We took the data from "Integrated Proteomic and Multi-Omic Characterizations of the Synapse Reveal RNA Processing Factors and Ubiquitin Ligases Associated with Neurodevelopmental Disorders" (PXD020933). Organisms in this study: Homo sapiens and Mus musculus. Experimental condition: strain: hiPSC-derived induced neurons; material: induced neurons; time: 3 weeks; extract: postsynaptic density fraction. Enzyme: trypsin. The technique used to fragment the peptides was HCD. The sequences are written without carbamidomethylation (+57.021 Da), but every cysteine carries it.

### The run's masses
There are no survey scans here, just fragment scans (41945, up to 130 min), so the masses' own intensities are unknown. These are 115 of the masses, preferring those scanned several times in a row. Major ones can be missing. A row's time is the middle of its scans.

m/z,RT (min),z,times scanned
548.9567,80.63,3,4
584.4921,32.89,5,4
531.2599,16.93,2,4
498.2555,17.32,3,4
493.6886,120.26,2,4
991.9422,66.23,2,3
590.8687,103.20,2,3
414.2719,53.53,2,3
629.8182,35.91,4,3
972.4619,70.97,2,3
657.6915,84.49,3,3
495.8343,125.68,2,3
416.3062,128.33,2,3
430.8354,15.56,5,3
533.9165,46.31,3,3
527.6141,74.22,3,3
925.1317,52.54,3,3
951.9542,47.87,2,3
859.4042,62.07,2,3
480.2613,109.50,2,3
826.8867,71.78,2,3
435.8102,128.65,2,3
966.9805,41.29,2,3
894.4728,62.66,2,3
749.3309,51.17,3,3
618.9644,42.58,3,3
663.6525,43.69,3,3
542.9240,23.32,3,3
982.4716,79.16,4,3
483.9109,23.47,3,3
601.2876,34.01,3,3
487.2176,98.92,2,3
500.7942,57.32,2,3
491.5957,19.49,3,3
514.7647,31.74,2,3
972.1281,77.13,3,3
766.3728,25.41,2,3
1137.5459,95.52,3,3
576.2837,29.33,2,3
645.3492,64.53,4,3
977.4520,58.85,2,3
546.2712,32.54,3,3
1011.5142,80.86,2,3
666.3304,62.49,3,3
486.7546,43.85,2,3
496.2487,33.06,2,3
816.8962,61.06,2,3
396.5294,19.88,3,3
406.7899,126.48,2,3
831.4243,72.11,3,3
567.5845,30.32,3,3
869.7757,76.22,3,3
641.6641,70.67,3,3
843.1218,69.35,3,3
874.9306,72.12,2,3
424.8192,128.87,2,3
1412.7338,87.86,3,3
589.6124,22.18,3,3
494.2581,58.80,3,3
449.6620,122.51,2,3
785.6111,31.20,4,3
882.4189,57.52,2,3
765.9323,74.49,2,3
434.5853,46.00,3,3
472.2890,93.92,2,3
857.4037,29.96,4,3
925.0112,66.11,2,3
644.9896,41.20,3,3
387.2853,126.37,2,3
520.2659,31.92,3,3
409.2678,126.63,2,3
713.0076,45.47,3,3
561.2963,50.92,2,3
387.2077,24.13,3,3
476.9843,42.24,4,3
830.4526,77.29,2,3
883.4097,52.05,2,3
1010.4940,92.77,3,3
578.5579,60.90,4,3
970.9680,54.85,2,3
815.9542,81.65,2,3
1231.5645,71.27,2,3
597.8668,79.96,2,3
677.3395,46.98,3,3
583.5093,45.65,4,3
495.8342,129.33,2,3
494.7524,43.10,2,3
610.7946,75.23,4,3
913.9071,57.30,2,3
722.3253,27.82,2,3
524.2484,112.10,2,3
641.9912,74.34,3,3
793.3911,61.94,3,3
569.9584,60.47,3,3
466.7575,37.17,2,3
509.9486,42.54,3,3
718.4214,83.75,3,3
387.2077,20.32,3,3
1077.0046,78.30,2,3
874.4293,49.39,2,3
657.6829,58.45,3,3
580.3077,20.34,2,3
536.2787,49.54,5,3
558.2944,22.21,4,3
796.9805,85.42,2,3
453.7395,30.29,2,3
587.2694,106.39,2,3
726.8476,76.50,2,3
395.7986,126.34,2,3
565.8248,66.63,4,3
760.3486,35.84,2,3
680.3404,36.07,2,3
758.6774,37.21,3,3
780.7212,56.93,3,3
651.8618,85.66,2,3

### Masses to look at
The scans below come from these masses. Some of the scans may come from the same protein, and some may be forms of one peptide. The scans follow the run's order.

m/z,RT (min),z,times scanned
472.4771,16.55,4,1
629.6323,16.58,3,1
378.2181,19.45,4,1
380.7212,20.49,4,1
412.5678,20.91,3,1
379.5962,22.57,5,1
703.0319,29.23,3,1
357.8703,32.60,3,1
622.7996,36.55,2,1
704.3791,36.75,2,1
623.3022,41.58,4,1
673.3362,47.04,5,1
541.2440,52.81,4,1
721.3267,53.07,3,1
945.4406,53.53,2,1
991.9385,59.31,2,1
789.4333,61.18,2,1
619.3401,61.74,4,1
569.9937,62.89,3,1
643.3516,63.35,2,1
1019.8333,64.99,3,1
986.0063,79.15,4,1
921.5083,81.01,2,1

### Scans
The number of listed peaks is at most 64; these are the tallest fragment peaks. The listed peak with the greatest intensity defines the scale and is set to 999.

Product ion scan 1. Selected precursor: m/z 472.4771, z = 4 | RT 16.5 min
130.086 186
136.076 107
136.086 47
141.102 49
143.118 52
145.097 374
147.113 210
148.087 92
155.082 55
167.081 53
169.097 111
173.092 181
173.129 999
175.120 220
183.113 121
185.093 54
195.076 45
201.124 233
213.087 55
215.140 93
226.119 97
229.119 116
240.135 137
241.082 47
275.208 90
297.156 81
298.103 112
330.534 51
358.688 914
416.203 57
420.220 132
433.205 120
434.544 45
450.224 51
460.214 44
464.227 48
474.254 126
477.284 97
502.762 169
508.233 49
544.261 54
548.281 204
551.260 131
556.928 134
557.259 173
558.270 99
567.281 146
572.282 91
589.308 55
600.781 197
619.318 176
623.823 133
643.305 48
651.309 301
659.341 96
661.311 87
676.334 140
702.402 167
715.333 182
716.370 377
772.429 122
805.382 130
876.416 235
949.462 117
Candidates, best first:
* SLQEGATGGHSCPQAMKK (99%)
Peak annotations: 130.086 y1-NH3, 136.086 y3+++, 147.113 y1, 173.129 a2, 183.113 b2-H2O, 201.124 b2, 275.208 y2, 297.156 int. PQA, 434.544 y12+++, 477.284 y4, 572.282 y10++, 600.781 y11++, 651.309 y12++, 702.402 y6, 715.333 y14++, 949.462 y8

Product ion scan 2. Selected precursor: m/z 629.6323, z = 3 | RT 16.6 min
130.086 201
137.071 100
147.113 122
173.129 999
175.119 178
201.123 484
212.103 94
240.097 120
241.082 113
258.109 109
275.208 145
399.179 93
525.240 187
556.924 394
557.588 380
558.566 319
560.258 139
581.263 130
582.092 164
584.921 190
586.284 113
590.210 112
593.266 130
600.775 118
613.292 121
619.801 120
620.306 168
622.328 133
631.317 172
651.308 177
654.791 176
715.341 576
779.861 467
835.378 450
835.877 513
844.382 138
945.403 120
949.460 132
The same neutral mass as scan 1, at another charge and at about the same time. Recurring here: scan 1's b2, y1, y2, y8, y12++ and y14++.
Candidates, best first:
* SLQEGATGGHSCPQAMKK (90%)
Peak annotations: 130.086 y1-NH3, 147.113 y1, 173.129 a2, 201.123 b2, 240.097 int. QE-H2O, 258.109 int. QE, 275.208 y2, 586.284 b6, 651.308 y12++, 715.341 y14++, 779.861 y15++, 835.378 y16-NH3++, 835.877 y16-NH3++ iso1, 949.460 y8

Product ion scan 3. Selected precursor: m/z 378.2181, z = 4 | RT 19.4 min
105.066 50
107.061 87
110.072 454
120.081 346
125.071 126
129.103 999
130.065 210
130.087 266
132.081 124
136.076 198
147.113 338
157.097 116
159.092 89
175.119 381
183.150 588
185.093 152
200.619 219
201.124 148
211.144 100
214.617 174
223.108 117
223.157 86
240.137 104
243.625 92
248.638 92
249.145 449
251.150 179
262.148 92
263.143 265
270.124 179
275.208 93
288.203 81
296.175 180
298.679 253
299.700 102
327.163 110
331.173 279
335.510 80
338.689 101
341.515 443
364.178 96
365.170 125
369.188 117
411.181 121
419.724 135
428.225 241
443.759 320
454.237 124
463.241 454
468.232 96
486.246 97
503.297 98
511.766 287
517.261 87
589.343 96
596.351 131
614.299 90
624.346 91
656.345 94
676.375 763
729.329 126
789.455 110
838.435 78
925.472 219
Candidates, best first:
* SSRPPVPISNATKR (99%)
Peak annotations: 175.119 y1, 214.617 b4++, 263.143 b5++, 296.175 y8+++, 331.173 b3, 338.689 y6++, 428.225 b4, 443.759 y8++, 589.343 y5, 596.351 a6, 624.346 b6, 676.375 y6, 789.455 y7

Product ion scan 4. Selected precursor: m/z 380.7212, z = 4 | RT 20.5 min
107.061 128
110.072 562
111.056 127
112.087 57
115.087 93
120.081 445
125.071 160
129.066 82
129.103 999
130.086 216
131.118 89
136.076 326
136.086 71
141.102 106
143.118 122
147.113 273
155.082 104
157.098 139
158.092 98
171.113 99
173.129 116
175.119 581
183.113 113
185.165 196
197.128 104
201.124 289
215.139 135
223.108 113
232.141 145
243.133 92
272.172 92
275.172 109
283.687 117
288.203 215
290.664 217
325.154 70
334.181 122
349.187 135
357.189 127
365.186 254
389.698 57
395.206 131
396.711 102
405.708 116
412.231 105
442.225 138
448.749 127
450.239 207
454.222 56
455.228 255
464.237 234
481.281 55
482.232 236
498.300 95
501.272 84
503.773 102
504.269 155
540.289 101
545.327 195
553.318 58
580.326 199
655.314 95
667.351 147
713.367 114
Candidates, best first:
* LKQQLLESPAHQK (99%)
Peak annotations: 110.072 Imm-H, 129.103 y1-H2O, 130.086 y1-NH3, 147.113 y1, 275.172 y2, 290.664 y5++, 334.181 y6++, 389.698 y7-H2O++, 395.206 y3-NH3, 412.231 y3, 481.281 b4-NH3, 498.300 b4, 580.326 y5, 667.351 y6

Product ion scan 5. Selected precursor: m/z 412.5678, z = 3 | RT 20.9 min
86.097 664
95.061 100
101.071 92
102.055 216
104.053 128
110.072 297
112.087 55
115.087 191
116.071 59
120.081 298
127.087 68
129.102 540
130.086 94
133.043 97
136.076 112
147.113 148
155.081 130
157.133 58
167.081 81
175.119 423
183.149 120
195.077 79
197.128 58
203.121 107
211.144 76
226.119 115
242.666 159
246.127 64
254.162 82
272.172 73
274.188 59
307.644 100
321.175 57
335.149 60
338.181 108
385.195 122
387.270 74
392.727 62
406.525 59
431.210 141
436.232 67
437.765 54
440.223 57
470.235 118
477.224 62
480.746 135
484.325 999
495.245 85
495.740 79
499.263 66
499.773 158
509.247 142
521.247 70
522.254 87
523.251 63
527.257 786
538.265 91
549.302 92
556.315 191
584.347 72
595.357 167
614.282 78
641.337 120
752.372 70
Candidates, best first:
* RPSEGPQPLVR (99%)
Peak annotations: 86.097 Imm-L/I, 101.071 Imm-Q, 102.055 Imm-E, 112.087 Imm-R-NH3, 175.119 y1, 242.666 y4++, 254.162 b2, 274.188 y2, 387.270 y3, 470.235 b4, 484.325 y4, 499.263 a5, 509.247 b5-H2O, 527.257 b5, 595.357 y5-NH3, 752.372 b7

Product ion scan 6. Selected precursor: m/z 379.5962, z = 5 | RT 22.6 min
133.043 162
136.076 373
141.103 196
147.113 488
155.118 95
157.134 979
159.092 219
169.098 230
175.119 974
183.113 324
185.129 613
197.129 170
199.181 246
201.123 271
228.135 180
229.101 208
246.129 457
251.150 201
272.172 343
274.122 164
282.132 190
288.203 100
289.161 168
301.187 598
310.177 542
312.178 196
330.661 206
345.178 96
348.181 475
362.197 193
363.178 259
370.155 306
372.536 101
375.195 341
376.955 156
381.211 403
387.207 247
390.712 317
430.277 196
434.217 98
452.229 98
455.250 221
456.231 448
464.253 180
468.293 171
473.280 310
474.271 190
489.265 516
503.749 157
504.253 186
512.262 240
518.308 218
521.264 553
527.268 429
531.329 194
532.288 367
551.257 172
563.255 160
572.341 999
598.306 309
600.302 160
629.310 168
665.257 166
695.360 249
Candidates, best first:
* CLLLHPAGHAEPAAGSHR (99%)
Peak annotations: 133.043 a1, 175.119 y1, 246.129 a2, 274.122 b2, 310.177 b5-H2O++, 312.178 y2, 348.181 y7++, 363.178 int. HPAG, 387.207 b3, 434.217 int. PAGHA, 456.231 y4, 527.268 y5, 563.255 int. PAGHAE, 598.306 y6, 600.302 b11++, 629.310 y13++, 695.360 y7

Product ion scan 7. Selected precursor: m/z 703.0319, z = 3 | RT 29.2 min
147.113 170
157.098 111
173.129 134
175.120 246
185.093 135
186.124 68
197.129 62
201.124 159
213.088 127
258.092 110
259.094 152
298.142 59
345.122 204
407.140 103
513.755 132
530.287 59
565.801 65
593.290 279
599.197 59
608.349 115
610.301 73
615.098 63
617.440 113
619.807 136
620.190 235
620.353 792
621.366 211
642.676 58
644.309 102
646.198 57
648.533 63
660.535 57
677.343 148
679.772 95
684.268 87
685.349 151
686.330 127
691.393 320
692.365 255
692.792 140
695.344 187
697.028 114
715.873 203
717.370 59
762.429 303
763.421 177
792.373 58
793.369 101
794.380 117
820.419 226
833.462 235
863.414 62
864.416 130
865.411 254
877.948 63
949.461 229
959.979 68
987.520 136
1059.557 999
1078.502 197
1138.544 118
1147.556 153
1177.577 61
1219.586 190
Candidates, best first:
* REEERSPAAPPPLPTTSSGK (60%)
Peak annotations: 147.113 y1, 186.124 y2-H2O, 513.755 b9++, 677.343 y7, 697.028 precursor-H2O+++, 715.873 b13++

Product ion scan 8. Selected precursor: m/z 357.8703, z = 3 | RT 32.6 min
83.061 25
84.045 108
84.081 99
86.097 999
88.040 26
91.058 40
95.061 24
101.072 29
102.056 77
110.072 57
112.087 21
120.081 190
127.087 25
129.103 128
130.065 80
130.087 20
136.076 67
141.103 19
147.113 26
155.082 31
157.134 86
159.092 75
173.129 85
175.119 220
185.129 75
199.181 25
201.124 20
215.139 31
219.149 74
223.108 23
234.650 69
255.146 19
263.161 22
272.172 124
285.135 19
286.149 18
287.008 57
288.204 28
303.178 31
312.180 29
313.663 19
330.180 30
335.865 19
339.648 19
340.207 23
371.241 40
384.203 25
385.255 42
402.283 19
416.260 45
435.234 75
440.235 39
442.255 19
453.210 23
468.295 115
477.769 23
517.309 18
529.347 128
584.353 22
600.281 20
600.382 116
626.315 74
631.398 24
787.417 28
Candidates, best first:
* VGKDTWLPR (95%)
Peak annotations: 84.081 Imm-K-NH3, 86.097 Imm-L/I, 88.040 Imm-D, 112.087 Imm-R-NH3, 129.103 a2, 159.092 Imm-W, 175.119 y1, 255.146 y2-NH3, 272.172 y2, 385.255 y3, 440.235 b8-H2O++, 477.769 y8-H2O++, 787.417 y6

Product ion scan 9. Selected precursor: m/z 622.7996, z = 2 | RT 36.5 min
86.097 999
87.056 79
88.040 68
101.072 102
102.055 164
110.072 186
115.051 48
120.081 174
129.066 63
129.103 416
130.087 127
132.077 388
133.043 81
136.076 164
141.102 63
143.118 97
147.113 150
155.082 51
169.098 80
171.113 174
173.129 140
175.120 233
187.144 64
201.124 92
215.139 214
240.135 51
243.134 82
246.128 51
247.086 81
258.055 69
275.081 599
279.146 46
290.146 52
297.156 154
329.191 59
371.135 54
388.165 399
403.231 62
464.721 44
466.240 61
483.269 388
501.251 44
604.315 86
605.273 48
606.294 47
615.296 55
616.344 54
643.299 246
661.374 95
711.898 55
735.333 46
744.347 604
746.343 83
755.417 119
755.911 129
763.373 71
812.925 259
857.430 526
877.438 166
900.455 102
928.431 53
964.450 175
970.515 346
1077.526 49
Candidates, best first:
* NCLLTCPGPGR (99%)
Peak annotations: 86.097 Imm-L/I, 87.056 a1, 133.043 Imm-C(cam), 155.082 int. PG, 175.120 y1, 187.144 int. LT-CO, 215.139 int. LT, 247.086 a2, 258.055 b2-NH3, 275.081 b2, 329.191 y3, 371.135 b3-NH3, 388.165 b3, 466.240 y5-NH3, 483.269 y5, 501.251 b4, 643.299 y6, 744.347 y7, 857.430 y8, 970.515 y9

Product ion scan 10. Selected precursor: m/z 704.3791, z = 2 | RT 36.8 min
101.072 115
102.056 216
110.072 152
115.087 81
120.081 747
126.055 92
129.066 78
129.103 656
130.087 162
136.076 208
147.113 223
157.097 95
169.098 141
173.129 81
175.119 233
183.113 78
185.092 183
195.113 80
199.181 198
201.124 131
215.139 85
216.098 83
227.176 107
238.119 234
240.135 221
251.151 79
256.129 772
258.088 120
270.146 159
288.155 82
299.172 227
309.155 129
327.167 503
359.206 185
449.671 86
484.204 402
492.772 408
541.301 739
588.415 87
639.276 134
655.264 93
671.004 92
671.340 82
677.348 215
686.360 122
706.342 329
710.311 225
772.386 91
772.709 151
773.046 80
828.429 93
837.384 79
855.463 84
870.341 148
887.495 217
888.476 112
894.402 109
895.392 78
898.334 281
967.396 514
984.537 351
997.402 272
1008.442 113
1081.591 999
Candidates, best first:
* SPAAPPPLPTTSSGK (99%)
Peak annotations: 129.103 y1-H2O, 130.087 y1-NH3, 147.113 y1, 157.097 a2, 185.092 b2, 238.119 b3-H2O, 240.135 int. PAA, 256.129 b3, 299.172 a4, 309.155 b4-H2O, 327.167 b4, 492.772 y10++, 541.301 y11++, 677.348 y7, 984.537 y10, 1081.591 y11

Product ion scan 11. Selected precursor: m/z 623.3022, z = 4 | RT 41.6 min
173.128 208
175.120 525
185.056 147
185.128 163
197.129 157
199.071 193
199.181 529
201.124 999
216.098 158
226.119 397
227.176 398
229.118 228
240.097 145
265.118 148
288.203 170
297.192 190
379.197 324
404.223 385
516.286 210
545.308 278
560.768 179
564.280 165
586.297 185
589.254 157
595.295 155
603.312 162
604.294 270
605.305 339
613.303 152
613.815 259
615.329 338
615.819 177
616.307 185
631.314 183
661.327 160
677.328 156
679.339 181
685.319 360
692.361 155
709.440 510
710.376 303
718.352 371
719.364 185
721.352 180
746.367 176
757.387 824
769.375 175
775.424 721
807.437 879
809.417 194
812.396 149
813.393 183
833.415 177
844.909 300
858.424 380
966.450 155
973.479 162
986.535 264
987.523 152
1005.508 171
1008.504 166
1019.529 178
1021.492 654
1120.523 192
Candidates, best first:
* GPAVEGGHVNMAFSQSNPPSELHK (90%)
Peak annotations: 226.119 b3, 404.223 y7++, 560.768 b12++, 677.328 y12-NH3++, 692.361 y6-H2O, 710.376 y6, 721.352 y13++, 807.437 y7, 1008.504 y9, 1120.523 b12

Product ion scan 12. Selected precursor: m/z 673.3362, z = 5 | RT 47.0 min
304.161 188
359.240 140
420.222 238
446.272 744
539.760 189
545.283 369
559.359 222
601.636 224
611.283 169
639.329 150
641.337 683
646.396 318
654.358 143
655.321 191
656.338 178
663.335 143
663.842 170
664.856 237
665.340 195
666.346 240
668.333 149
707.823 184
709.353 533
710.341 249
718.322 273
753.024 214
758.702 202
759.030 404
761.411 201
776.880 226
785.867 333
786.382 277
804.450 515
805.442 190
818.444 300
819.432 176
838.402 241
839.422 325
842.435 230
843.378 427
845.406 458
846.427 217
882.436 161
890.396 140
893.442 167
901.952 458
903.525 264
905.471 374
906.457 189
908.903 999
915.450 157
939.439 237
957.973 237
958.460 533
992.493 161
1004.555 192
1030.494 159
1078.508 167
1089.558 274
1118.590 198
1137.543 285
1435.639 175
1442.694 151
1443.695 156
Candidates, best first:
* TRPASQPTPFALHHAASCEVDPSSGDSISLAR (90%)
Peak annotations: 359.240 y3, 420.222 b8++, 446.272 y4, 545.283 y11++, 559.359 y5, 641.337 b6, 646.396 y6, 758.702 b21+++, 761.411 y7, 818.444 y8, 839.422 b8, 842.435 b16++, 905.471 y9, 992.493 y10, 1030.494 b19++, 1089.558 y11, 1137.543 b21++

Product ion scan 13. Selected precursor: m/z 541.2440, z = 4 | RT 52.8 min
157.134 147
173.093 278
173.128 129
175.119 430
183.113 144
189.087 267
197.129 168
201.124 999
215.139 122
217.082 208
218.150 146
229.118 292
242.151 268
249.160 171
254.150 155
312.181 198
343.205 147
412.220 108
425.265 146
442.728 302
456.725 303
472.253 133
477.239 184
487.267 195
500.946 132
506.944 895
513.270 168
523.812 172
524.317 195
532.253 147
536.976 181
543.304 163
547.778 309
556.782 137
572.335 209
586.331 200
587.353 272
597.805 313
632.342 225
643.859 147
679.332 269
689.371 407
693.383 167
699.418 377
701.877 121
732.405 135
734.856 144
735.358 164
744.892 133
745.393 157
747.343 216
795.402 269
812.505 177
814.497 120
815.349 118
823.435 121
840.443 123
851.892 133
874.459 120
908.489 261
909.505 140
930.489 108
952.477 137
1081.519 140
Candidates, best first:
* DIACGCQYLEENHFIHR (99%)
Peak annotations: 175.119 y1, 201.124 a2, 229.118 b2, 312.181 y2, 412.220 y6++, 425.265 y3, 532.253 y8-H2O++, 572.335 y4, 597.805 y9++, 679.332 y10++, 734.856 y11-NH3++, 735.358 y11-NH3++ iso1, 823.435 y6, 851.892 y13++, 952.477 y7, 1081.519 y8

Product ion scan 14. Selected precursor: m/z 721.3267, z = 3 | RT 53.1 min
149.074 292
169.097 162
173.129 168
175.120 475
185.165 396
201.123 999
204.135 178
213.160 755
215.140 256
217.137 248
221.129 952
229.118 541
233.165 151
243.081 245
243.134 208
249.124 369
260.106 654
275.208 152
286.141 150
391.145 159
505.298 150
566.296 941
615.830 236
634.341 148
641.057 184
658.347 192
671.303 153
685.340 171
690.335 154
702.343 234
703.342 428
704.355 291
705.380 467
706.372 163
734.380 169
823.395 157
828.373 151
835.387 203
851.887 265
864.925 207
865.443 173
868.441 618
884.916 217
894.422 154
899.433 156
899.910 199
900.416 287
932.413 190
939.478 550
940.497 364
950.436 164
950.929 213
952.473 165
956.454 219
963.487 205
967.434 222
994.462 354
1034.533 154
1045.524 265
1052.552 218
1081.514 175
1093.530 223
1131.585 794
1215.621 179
The same neutral mass as scan 13, at another charge and at about the same time. The peaks in common include scan 13's b2, y1, y7, y8 and y13++.
Candidates, best first:
* DIACGCQYLEENHFIHR (90%)
Peak annotations: 175.120 y1, 201.123 a2, 229.118 b2, 823.395 y12++, 851.887 y13++, 952.473 y7, 967.434 y15++, 1081.514 y8

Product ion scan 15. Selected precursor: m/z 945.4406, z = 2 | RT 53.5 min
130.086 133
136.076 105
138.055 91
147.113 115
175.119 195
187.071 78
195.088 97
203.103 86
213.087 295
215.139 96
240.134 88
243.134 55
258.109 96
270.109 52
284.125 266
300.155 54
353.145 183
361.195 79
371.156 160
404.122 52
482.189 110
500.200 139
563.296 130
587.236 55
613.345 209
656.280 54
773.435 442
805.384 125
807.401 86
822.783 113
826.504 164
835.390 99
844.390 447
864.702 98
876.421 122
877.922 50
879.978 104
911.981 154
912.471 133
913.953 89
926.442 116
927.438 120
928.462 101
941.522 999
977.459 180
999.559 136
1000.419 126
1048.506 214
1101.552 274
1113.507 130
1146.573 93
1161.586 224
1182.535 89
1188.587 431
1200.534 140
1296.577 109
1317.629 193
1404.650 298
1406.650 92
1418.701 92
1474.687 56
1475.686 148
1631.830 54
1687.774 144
Candidates, best first:
* TTPDASESCPAPLTTWR (99%)
Peak annotations: 175.119 y1, 187.071 int. DA, 203.103 b2, 213.087 int. PD, 215.139 int. LT, 284.125 int. PDA, 300.155 b3, 361.195 y2, 371.156 int. PDAS, 500.200 int. PDASE, 563.296 y4, 773.435 y6, 835.390 y15-H2O++, 844.390 y15++, 941.522 y8, 1101.552 y9, 1188.587 y10, 1317.629 y11, 1404.650 y12, 1475.686 y13, 1687.774 y15

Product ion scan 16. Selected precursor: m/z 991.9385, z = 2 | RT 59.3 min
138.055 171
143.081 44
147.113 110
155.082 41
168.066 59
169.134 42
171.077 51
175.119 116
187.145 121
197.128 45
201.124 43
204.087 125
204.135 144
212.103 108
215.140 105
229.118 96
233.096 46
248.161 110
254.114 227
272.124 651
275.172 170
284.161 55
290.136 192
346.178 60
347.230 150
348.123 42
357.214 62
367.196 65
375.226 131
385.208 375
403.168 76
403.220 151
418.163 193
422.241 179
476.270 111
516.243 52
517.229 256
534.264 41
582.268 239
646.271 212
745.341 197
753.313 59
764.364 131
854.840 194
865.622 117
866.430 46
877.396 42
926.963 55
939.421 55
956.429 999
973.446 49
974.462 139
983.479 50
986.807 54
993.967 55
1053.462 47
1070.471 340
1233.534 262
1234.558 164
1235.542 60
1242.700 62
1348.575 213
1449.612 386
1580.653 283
Candidates, best first:
* TSTIMTDYNPNYCFAGK (99%)
Peak annotations: 147.113 y1, 171.077 b2-H2O, 187.145 int. TI-CO, 197.128 int. TI-H2O, 204.135 y2, 212.103 int. NP, 215.140 int. TI, 233.096 int. MT, 272.124 b3-H2O, 275.172 y3, 290.136 b3, 346.178 int. TIM, 348.123 int. MTD, 375.226 a4, 385.208 b4-H2O, 403.220 b4, 422.241 y4, 516.243 b5-H2O, 534.264 b5, 582.268 y5, 745.341 y6, 956.429 y8, 1070.471 y9, 1233.534 y10, 1348.575 y11, 1449.612 y12, 1580.653 y13

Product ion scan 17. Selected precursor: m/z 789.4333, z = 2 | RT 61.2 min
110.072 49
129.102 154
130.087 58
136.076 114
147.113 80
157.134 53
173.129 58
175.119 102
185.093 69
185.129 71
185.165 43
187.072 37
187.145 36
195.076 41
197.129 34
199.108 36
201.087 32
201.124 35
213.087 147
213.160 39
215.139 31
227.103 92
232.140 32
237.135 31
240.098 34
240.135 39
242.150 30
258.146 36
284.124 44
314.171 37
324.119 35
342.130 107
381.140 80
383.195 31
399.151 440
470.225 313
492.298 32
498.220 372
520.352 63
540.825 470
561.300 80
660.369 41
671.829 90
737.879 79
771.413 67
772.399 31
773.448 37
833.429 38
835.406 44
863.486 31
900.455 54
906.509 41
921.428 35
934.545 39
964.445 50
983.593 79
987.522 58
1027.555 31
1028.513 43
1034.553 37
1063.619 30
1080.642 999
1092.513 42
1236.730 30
Candidates, best first:
* DPEGVPPLLVSQQAK (99%)
Peak annotations: 129.102 y1-H2O, 130.087 y1-NH3, 147.113 y1, 185.093 a2, 185.165 int. LV-CO, 187.072 int. EG, 195.076 b2-H2O, 197.129 int. VP, 199.108 int. PE-CO, 201.124 y2-NH3, 213.087 b2, 213.160 int. LV, 227.103 int. PE, 284.124 int. PEG, 324.119 b3-H2O, 342.130 b3, 381.140 b4-H2O, 383.195 int. PEGV, 399.151 b4, 470.225 a5, 492.298 y9++, 498.220 b5, 520.352 int. PPLLV, 540.825 y10++, 561.300 y5, 660.369 y6, 773.448 y7, 983.593 y9, 1063.619 y10-NH3, 1080.642 y10, 1236.730 y12

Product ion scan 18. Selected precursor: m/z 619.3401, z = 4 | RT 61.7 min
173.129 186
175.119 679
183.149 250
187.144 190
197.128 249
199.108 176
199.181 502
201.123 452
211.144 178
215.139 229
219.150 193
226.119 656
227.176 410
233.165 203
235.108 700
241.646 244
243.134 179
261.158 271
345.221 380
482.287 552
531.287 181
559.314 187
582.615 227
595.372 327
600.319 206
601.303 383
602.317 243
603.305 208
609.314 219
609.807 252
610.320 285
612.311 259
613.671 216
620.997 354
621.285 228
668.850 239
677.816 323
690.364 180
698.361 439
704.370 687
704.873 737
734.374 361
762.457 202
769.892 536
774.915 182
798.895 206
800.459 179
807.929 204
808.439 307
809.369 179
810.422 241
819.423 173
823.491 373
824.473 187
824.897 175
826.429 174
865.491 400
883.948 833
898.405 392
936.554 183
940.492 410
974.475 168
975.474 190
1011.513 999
Candidates, best first:
* ETRPRPSQPSSLAMLDLLHVAR (90%)
Peak annotations: 175.119 y1, 241.646 y4++, 345.221 y3, 482.287 y4, 595.372 y5, 603.305 b11-H2O++, 612.311 b11++, 668.850 b12++, 704.370 b13++, 704.873 y13-NH3++, 769.892 b14++, 823.491 y7, 826.429 b15++, 883.948 b16++, 936.554 y8, 940.492 b17++

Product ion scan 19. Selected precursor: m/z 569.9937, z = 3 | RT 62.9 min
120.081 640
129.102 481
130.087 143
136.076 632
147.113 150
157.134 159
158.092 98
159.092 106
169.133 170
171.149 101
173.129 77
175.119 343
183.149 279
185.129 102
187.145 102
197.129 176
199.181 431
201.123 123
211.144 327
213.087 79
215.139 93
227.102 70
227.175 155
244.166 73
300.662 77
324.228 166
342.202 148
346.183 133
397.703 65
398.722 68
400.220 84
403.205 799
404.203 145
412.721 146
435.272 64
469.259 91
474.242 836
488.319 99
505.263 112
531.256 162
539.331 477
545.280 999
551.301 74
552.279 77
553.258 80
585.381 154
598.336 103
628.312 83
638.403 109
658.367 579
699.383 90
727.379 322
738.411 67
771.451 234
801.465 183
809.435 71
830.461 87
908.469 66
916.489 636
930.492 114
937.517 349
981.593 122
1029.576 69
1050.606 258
Candidates, best first:
* MKDGVPVPLIIAAGGGGR (99%)
Peak annotations: 157.134 int. IA-CO, 158.092 y1-NH3, 169.133 int. VP-CO, 175.119 y1, 183.149 int. PL-CO, 185.129 int. IA, 197.129 int. VP, 199.181 int. LI-CO, 211.144 int. PL, 227.175 int. LI, 324.228 int. PLI, 346.183 y4, 400.220 int. KDGV, 403.205 y5, 404.203 b8-NH3++, 412.721 b8++, 469.259 b9++, 474.242 y6, 531.256 b5, 545.280 y7, 628.312 b6, 658.367 y8, 699.383 a7, 727.379 b7, 771.451 y9, 937.517 b9, 981.593 y11, 1050.606 b10

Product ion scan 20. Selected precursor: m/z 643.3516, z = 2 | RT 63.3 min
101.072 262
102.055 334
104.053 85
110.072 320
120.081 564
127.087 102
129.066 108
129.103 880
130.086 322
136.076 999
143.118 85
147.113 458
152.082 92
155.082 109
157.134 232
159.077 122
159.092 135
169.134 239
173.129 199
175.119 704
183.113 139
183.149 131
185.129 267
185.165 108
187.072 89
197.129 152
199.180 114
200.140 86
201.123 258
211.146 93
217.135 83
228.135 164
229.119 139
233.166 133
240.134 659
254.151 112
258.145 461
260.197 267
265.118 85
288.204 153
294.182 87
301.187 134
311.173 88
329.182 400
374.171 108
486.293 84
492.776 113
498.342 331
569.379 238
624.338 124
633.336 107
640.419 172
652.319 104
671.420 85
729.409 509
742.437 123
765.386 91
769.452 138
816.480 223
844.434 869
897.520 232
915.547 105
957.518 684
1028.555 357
Candidates, best first:
* GSLALDCAPLLR (99%)
Peak annotations: 175.119 y1, 240.134 b3-H2O, 258.145 b3, 288.204 y2, 301.187 a4, 311.173 b4-H2O, 329.182 b4, 498.342 y4, 569.379 y5, 729.409 y6, 844.434 y7, 957.518 y8, 1028.555 y9

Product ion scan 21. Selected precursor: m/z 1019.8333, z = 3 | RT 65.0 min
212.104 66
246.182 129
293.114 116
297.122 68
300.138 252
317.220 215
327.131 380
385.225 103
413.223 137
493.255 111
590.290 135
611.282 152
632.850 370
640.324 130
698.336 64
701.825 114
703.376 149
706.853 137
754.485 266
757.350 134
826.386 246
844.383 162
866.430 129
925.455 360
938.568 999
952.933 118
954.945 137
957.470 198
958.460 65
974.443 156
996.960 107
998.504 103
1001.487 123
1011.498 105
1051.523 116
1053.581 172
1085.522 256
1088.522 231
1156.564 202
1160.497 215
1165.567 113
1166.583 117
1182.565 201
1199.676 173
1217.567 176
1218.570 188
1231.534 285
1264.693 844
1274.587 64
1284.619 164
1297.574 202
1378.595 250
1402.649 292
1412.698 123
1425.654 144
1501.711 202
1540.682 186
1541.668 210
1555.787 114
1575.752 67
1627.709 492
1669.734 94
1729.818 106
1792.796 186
Candidates, best first:
* GLGHGAFGEVYEGQVSGM[Oxidation]PNDPSPLQVAVK picked at isotope +1 (99%)
Peak annotations: 212.104 int. PN, 246.182 y2, 293.114 int. YE, 317.220 y3, 327.131 int. PND, 493.255 b6, 632.850 y12++, 640.324 b7, 701.825 b14++, 754.485 y7, 826.386 b9, 925.455 b10, 938.568 y9, 1088.522 b11, 1217.567 b12, 1218.570 b12 iso1, 1264.693 y12, 1274.587 b13, 1402.649 b14, 1501.711 b15, 1555.787 y15, 1792.796 b18

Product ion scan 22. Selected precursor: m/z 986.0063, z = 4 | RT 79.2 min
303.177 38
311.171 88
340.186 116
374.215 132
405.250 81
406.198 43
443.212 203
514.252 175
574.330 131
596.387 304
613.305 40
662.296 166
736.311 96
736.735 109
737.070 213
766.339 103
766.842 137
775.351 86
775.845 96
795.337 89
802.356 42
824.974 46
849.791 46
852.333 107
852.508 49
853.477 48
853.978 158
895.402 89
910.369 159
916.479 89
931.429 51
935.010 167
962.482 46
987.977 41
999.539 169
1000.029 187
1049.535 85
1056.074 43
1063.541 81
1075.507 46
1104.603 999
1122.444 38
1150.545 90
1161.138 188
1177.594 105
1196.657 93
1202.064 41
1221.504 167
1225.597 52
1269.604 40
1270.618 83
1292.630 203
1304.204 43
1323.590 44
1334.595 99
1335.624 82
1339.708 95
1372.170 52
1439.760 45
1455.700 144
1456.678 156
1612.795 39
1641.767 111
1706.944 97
Candidates, best first:
* IEYCTQDPDVINTALPIEYGPLVEEEEKVPVRPK (90%)
Peak annotations: 340.186 int. PIE, 406.198 b3, 596.387 y5, 736.735 y19+++, 737.070 y19+++ iso1, 795.337 b6, 824.974 y14++, 853.477 y15++, 910.369 b7, 935.010 y16++, 999.539 y17++, 1056.074 y18++, 1104.603 y19++, 1122.444 b9, 1161.138 y20++, 1196.657 y21++, 1221.504 b10, 1304.204 y23++, 1334.595 b11, 1339.708 y11

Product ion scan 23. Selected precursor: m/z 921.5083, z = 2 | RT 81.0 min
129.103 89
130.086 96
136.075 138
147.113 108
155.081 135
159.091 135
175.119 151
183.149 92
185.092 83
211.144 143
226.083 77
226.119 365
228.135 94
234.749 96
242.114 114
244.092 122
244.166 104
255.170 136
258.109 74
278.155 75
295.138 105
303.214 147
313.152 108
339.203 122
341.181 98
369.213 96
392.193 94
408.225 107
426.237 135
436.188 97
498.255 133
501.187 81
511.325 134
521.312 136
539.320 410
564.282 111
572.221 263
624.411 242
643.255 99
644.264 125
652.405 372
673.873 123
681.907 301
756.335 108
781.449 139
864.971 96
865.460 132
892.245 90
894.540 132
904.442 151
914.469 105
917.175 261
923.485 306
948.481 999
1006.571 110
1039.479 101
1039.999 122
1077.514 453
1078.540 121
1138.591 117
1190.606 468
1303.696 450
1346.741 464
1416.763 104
Candidates, best first:
* LPGASLLLEPSSLTANMK (99%)
Peak annotations: 129.103 y1-H2O, 130.086 y1-NH3, 147.113 y1, 155.081 int. PG, 183.149 a2, 185.092 int. PS, 211.144 b2, 226.119 int. PGA, 278.155 y2, 313.152 int. PGAS, 339.203 b4, 392.193 y3, 408.225 b5-H2O, 426.237 b5, 511.325 a6, 521.312 b6-H2O, 539.320 b6, 564.282 y5, 624.411 a7, 652.405 b7, 864.971 y17++, 894.540 b9, 948.481 y9, 1077.514 y10, 1190.606 y11, 1303.696 y12, 1416.763 y13

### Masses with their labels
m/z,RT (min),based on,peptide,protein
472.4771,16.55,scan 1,SLQEGATGGHSCPQAMKK,ALK
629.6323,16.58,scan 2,SLQEGATGGHSCPQAMKK,ALK
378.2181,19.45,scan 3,SSRPPVPISNATKR,CAMSAP1
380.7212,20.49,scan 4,LKQQLLESPAHQK,CAMSAP1
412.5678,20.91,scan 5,RPSEGPQPLVR,CAMSAP1
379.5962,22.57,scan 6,CLLLHPAGHAEPAAGSHR,WRNIP1
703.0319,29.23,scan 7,REEERSPAAPPPLPTTSSGK (uncertain),"ALK, if the peptide is right"
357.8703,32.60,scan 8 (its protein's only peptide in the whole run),VGKDTWLPR,WWP1 (rests on one peptide)
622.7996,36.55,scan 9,NCLLTCPGPGR,ALK
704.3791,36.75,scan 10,SPAAPPPLPTTSSGK,ALK
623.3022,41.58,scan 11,GPAVEGGHVNMAFSQSNPPSELHK,ALK
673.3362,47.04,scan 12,TRPASQPTPFALHHAASCEVDPSSGDSISLAR,CAMSAP1
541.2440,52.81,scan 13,DIACGCQYLEENHFIHR,ALK
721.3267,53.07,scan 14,DIACGCQYLEENHFIHR,ALK
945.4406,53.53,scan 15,TTPDASESCPAPLTTWR,CAMSAP1
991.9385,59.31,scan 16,TSTIMTDYNPNYCFAGK,ALK
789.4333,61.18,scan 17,DPEGVPPLLVSQQAK,ALK
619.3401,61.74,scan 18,ETRPRPSQPSSLAMLDLLHVAR,ALK
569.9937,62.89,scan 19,MKDGVPVPLIIAAGGGGR,ALK
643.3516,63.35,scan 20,GSLALDCAPLLR,ALK
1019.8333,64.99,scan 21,GLGHGAFGEVYEGQVSGM[Oxidation]PNDPSPLQVAVK picked at isotope +1,ALK
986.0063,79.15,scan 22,IEYCTQDPDVINTALPIEYGPLVEEEEKVPVRPK,ALK
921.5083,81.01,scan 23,LPGASLLLEPSSLTANMK,ALK

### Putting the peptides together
- Scans 1, 2, 9, 10, 11, 13, 14, 16, 17, 18, 19, 20, 21, 22 and 23: 13 peptides of ALK tyrosine kinase receptor (ALK, Q9UM73). These scans cover residues 89-100, 830-847, 895-912, 1085-1101, 1121-1150, 1210-1248, 1254-1264, 1383-1431, 1437-1451, 1468-1491 and 1550-1567 of its 1620 residues. Scan 7 may belong here too.
- Scans 3, 4, 5, 12 and 15: 5 peptides of Calmodulin-regulated spectrin-associated protein 1 (CAMSAP1, Q5T5Y3). These scans cover residues 210-222, 357-370, 466-497, 627-637 and 840-856 of its 1602 residues.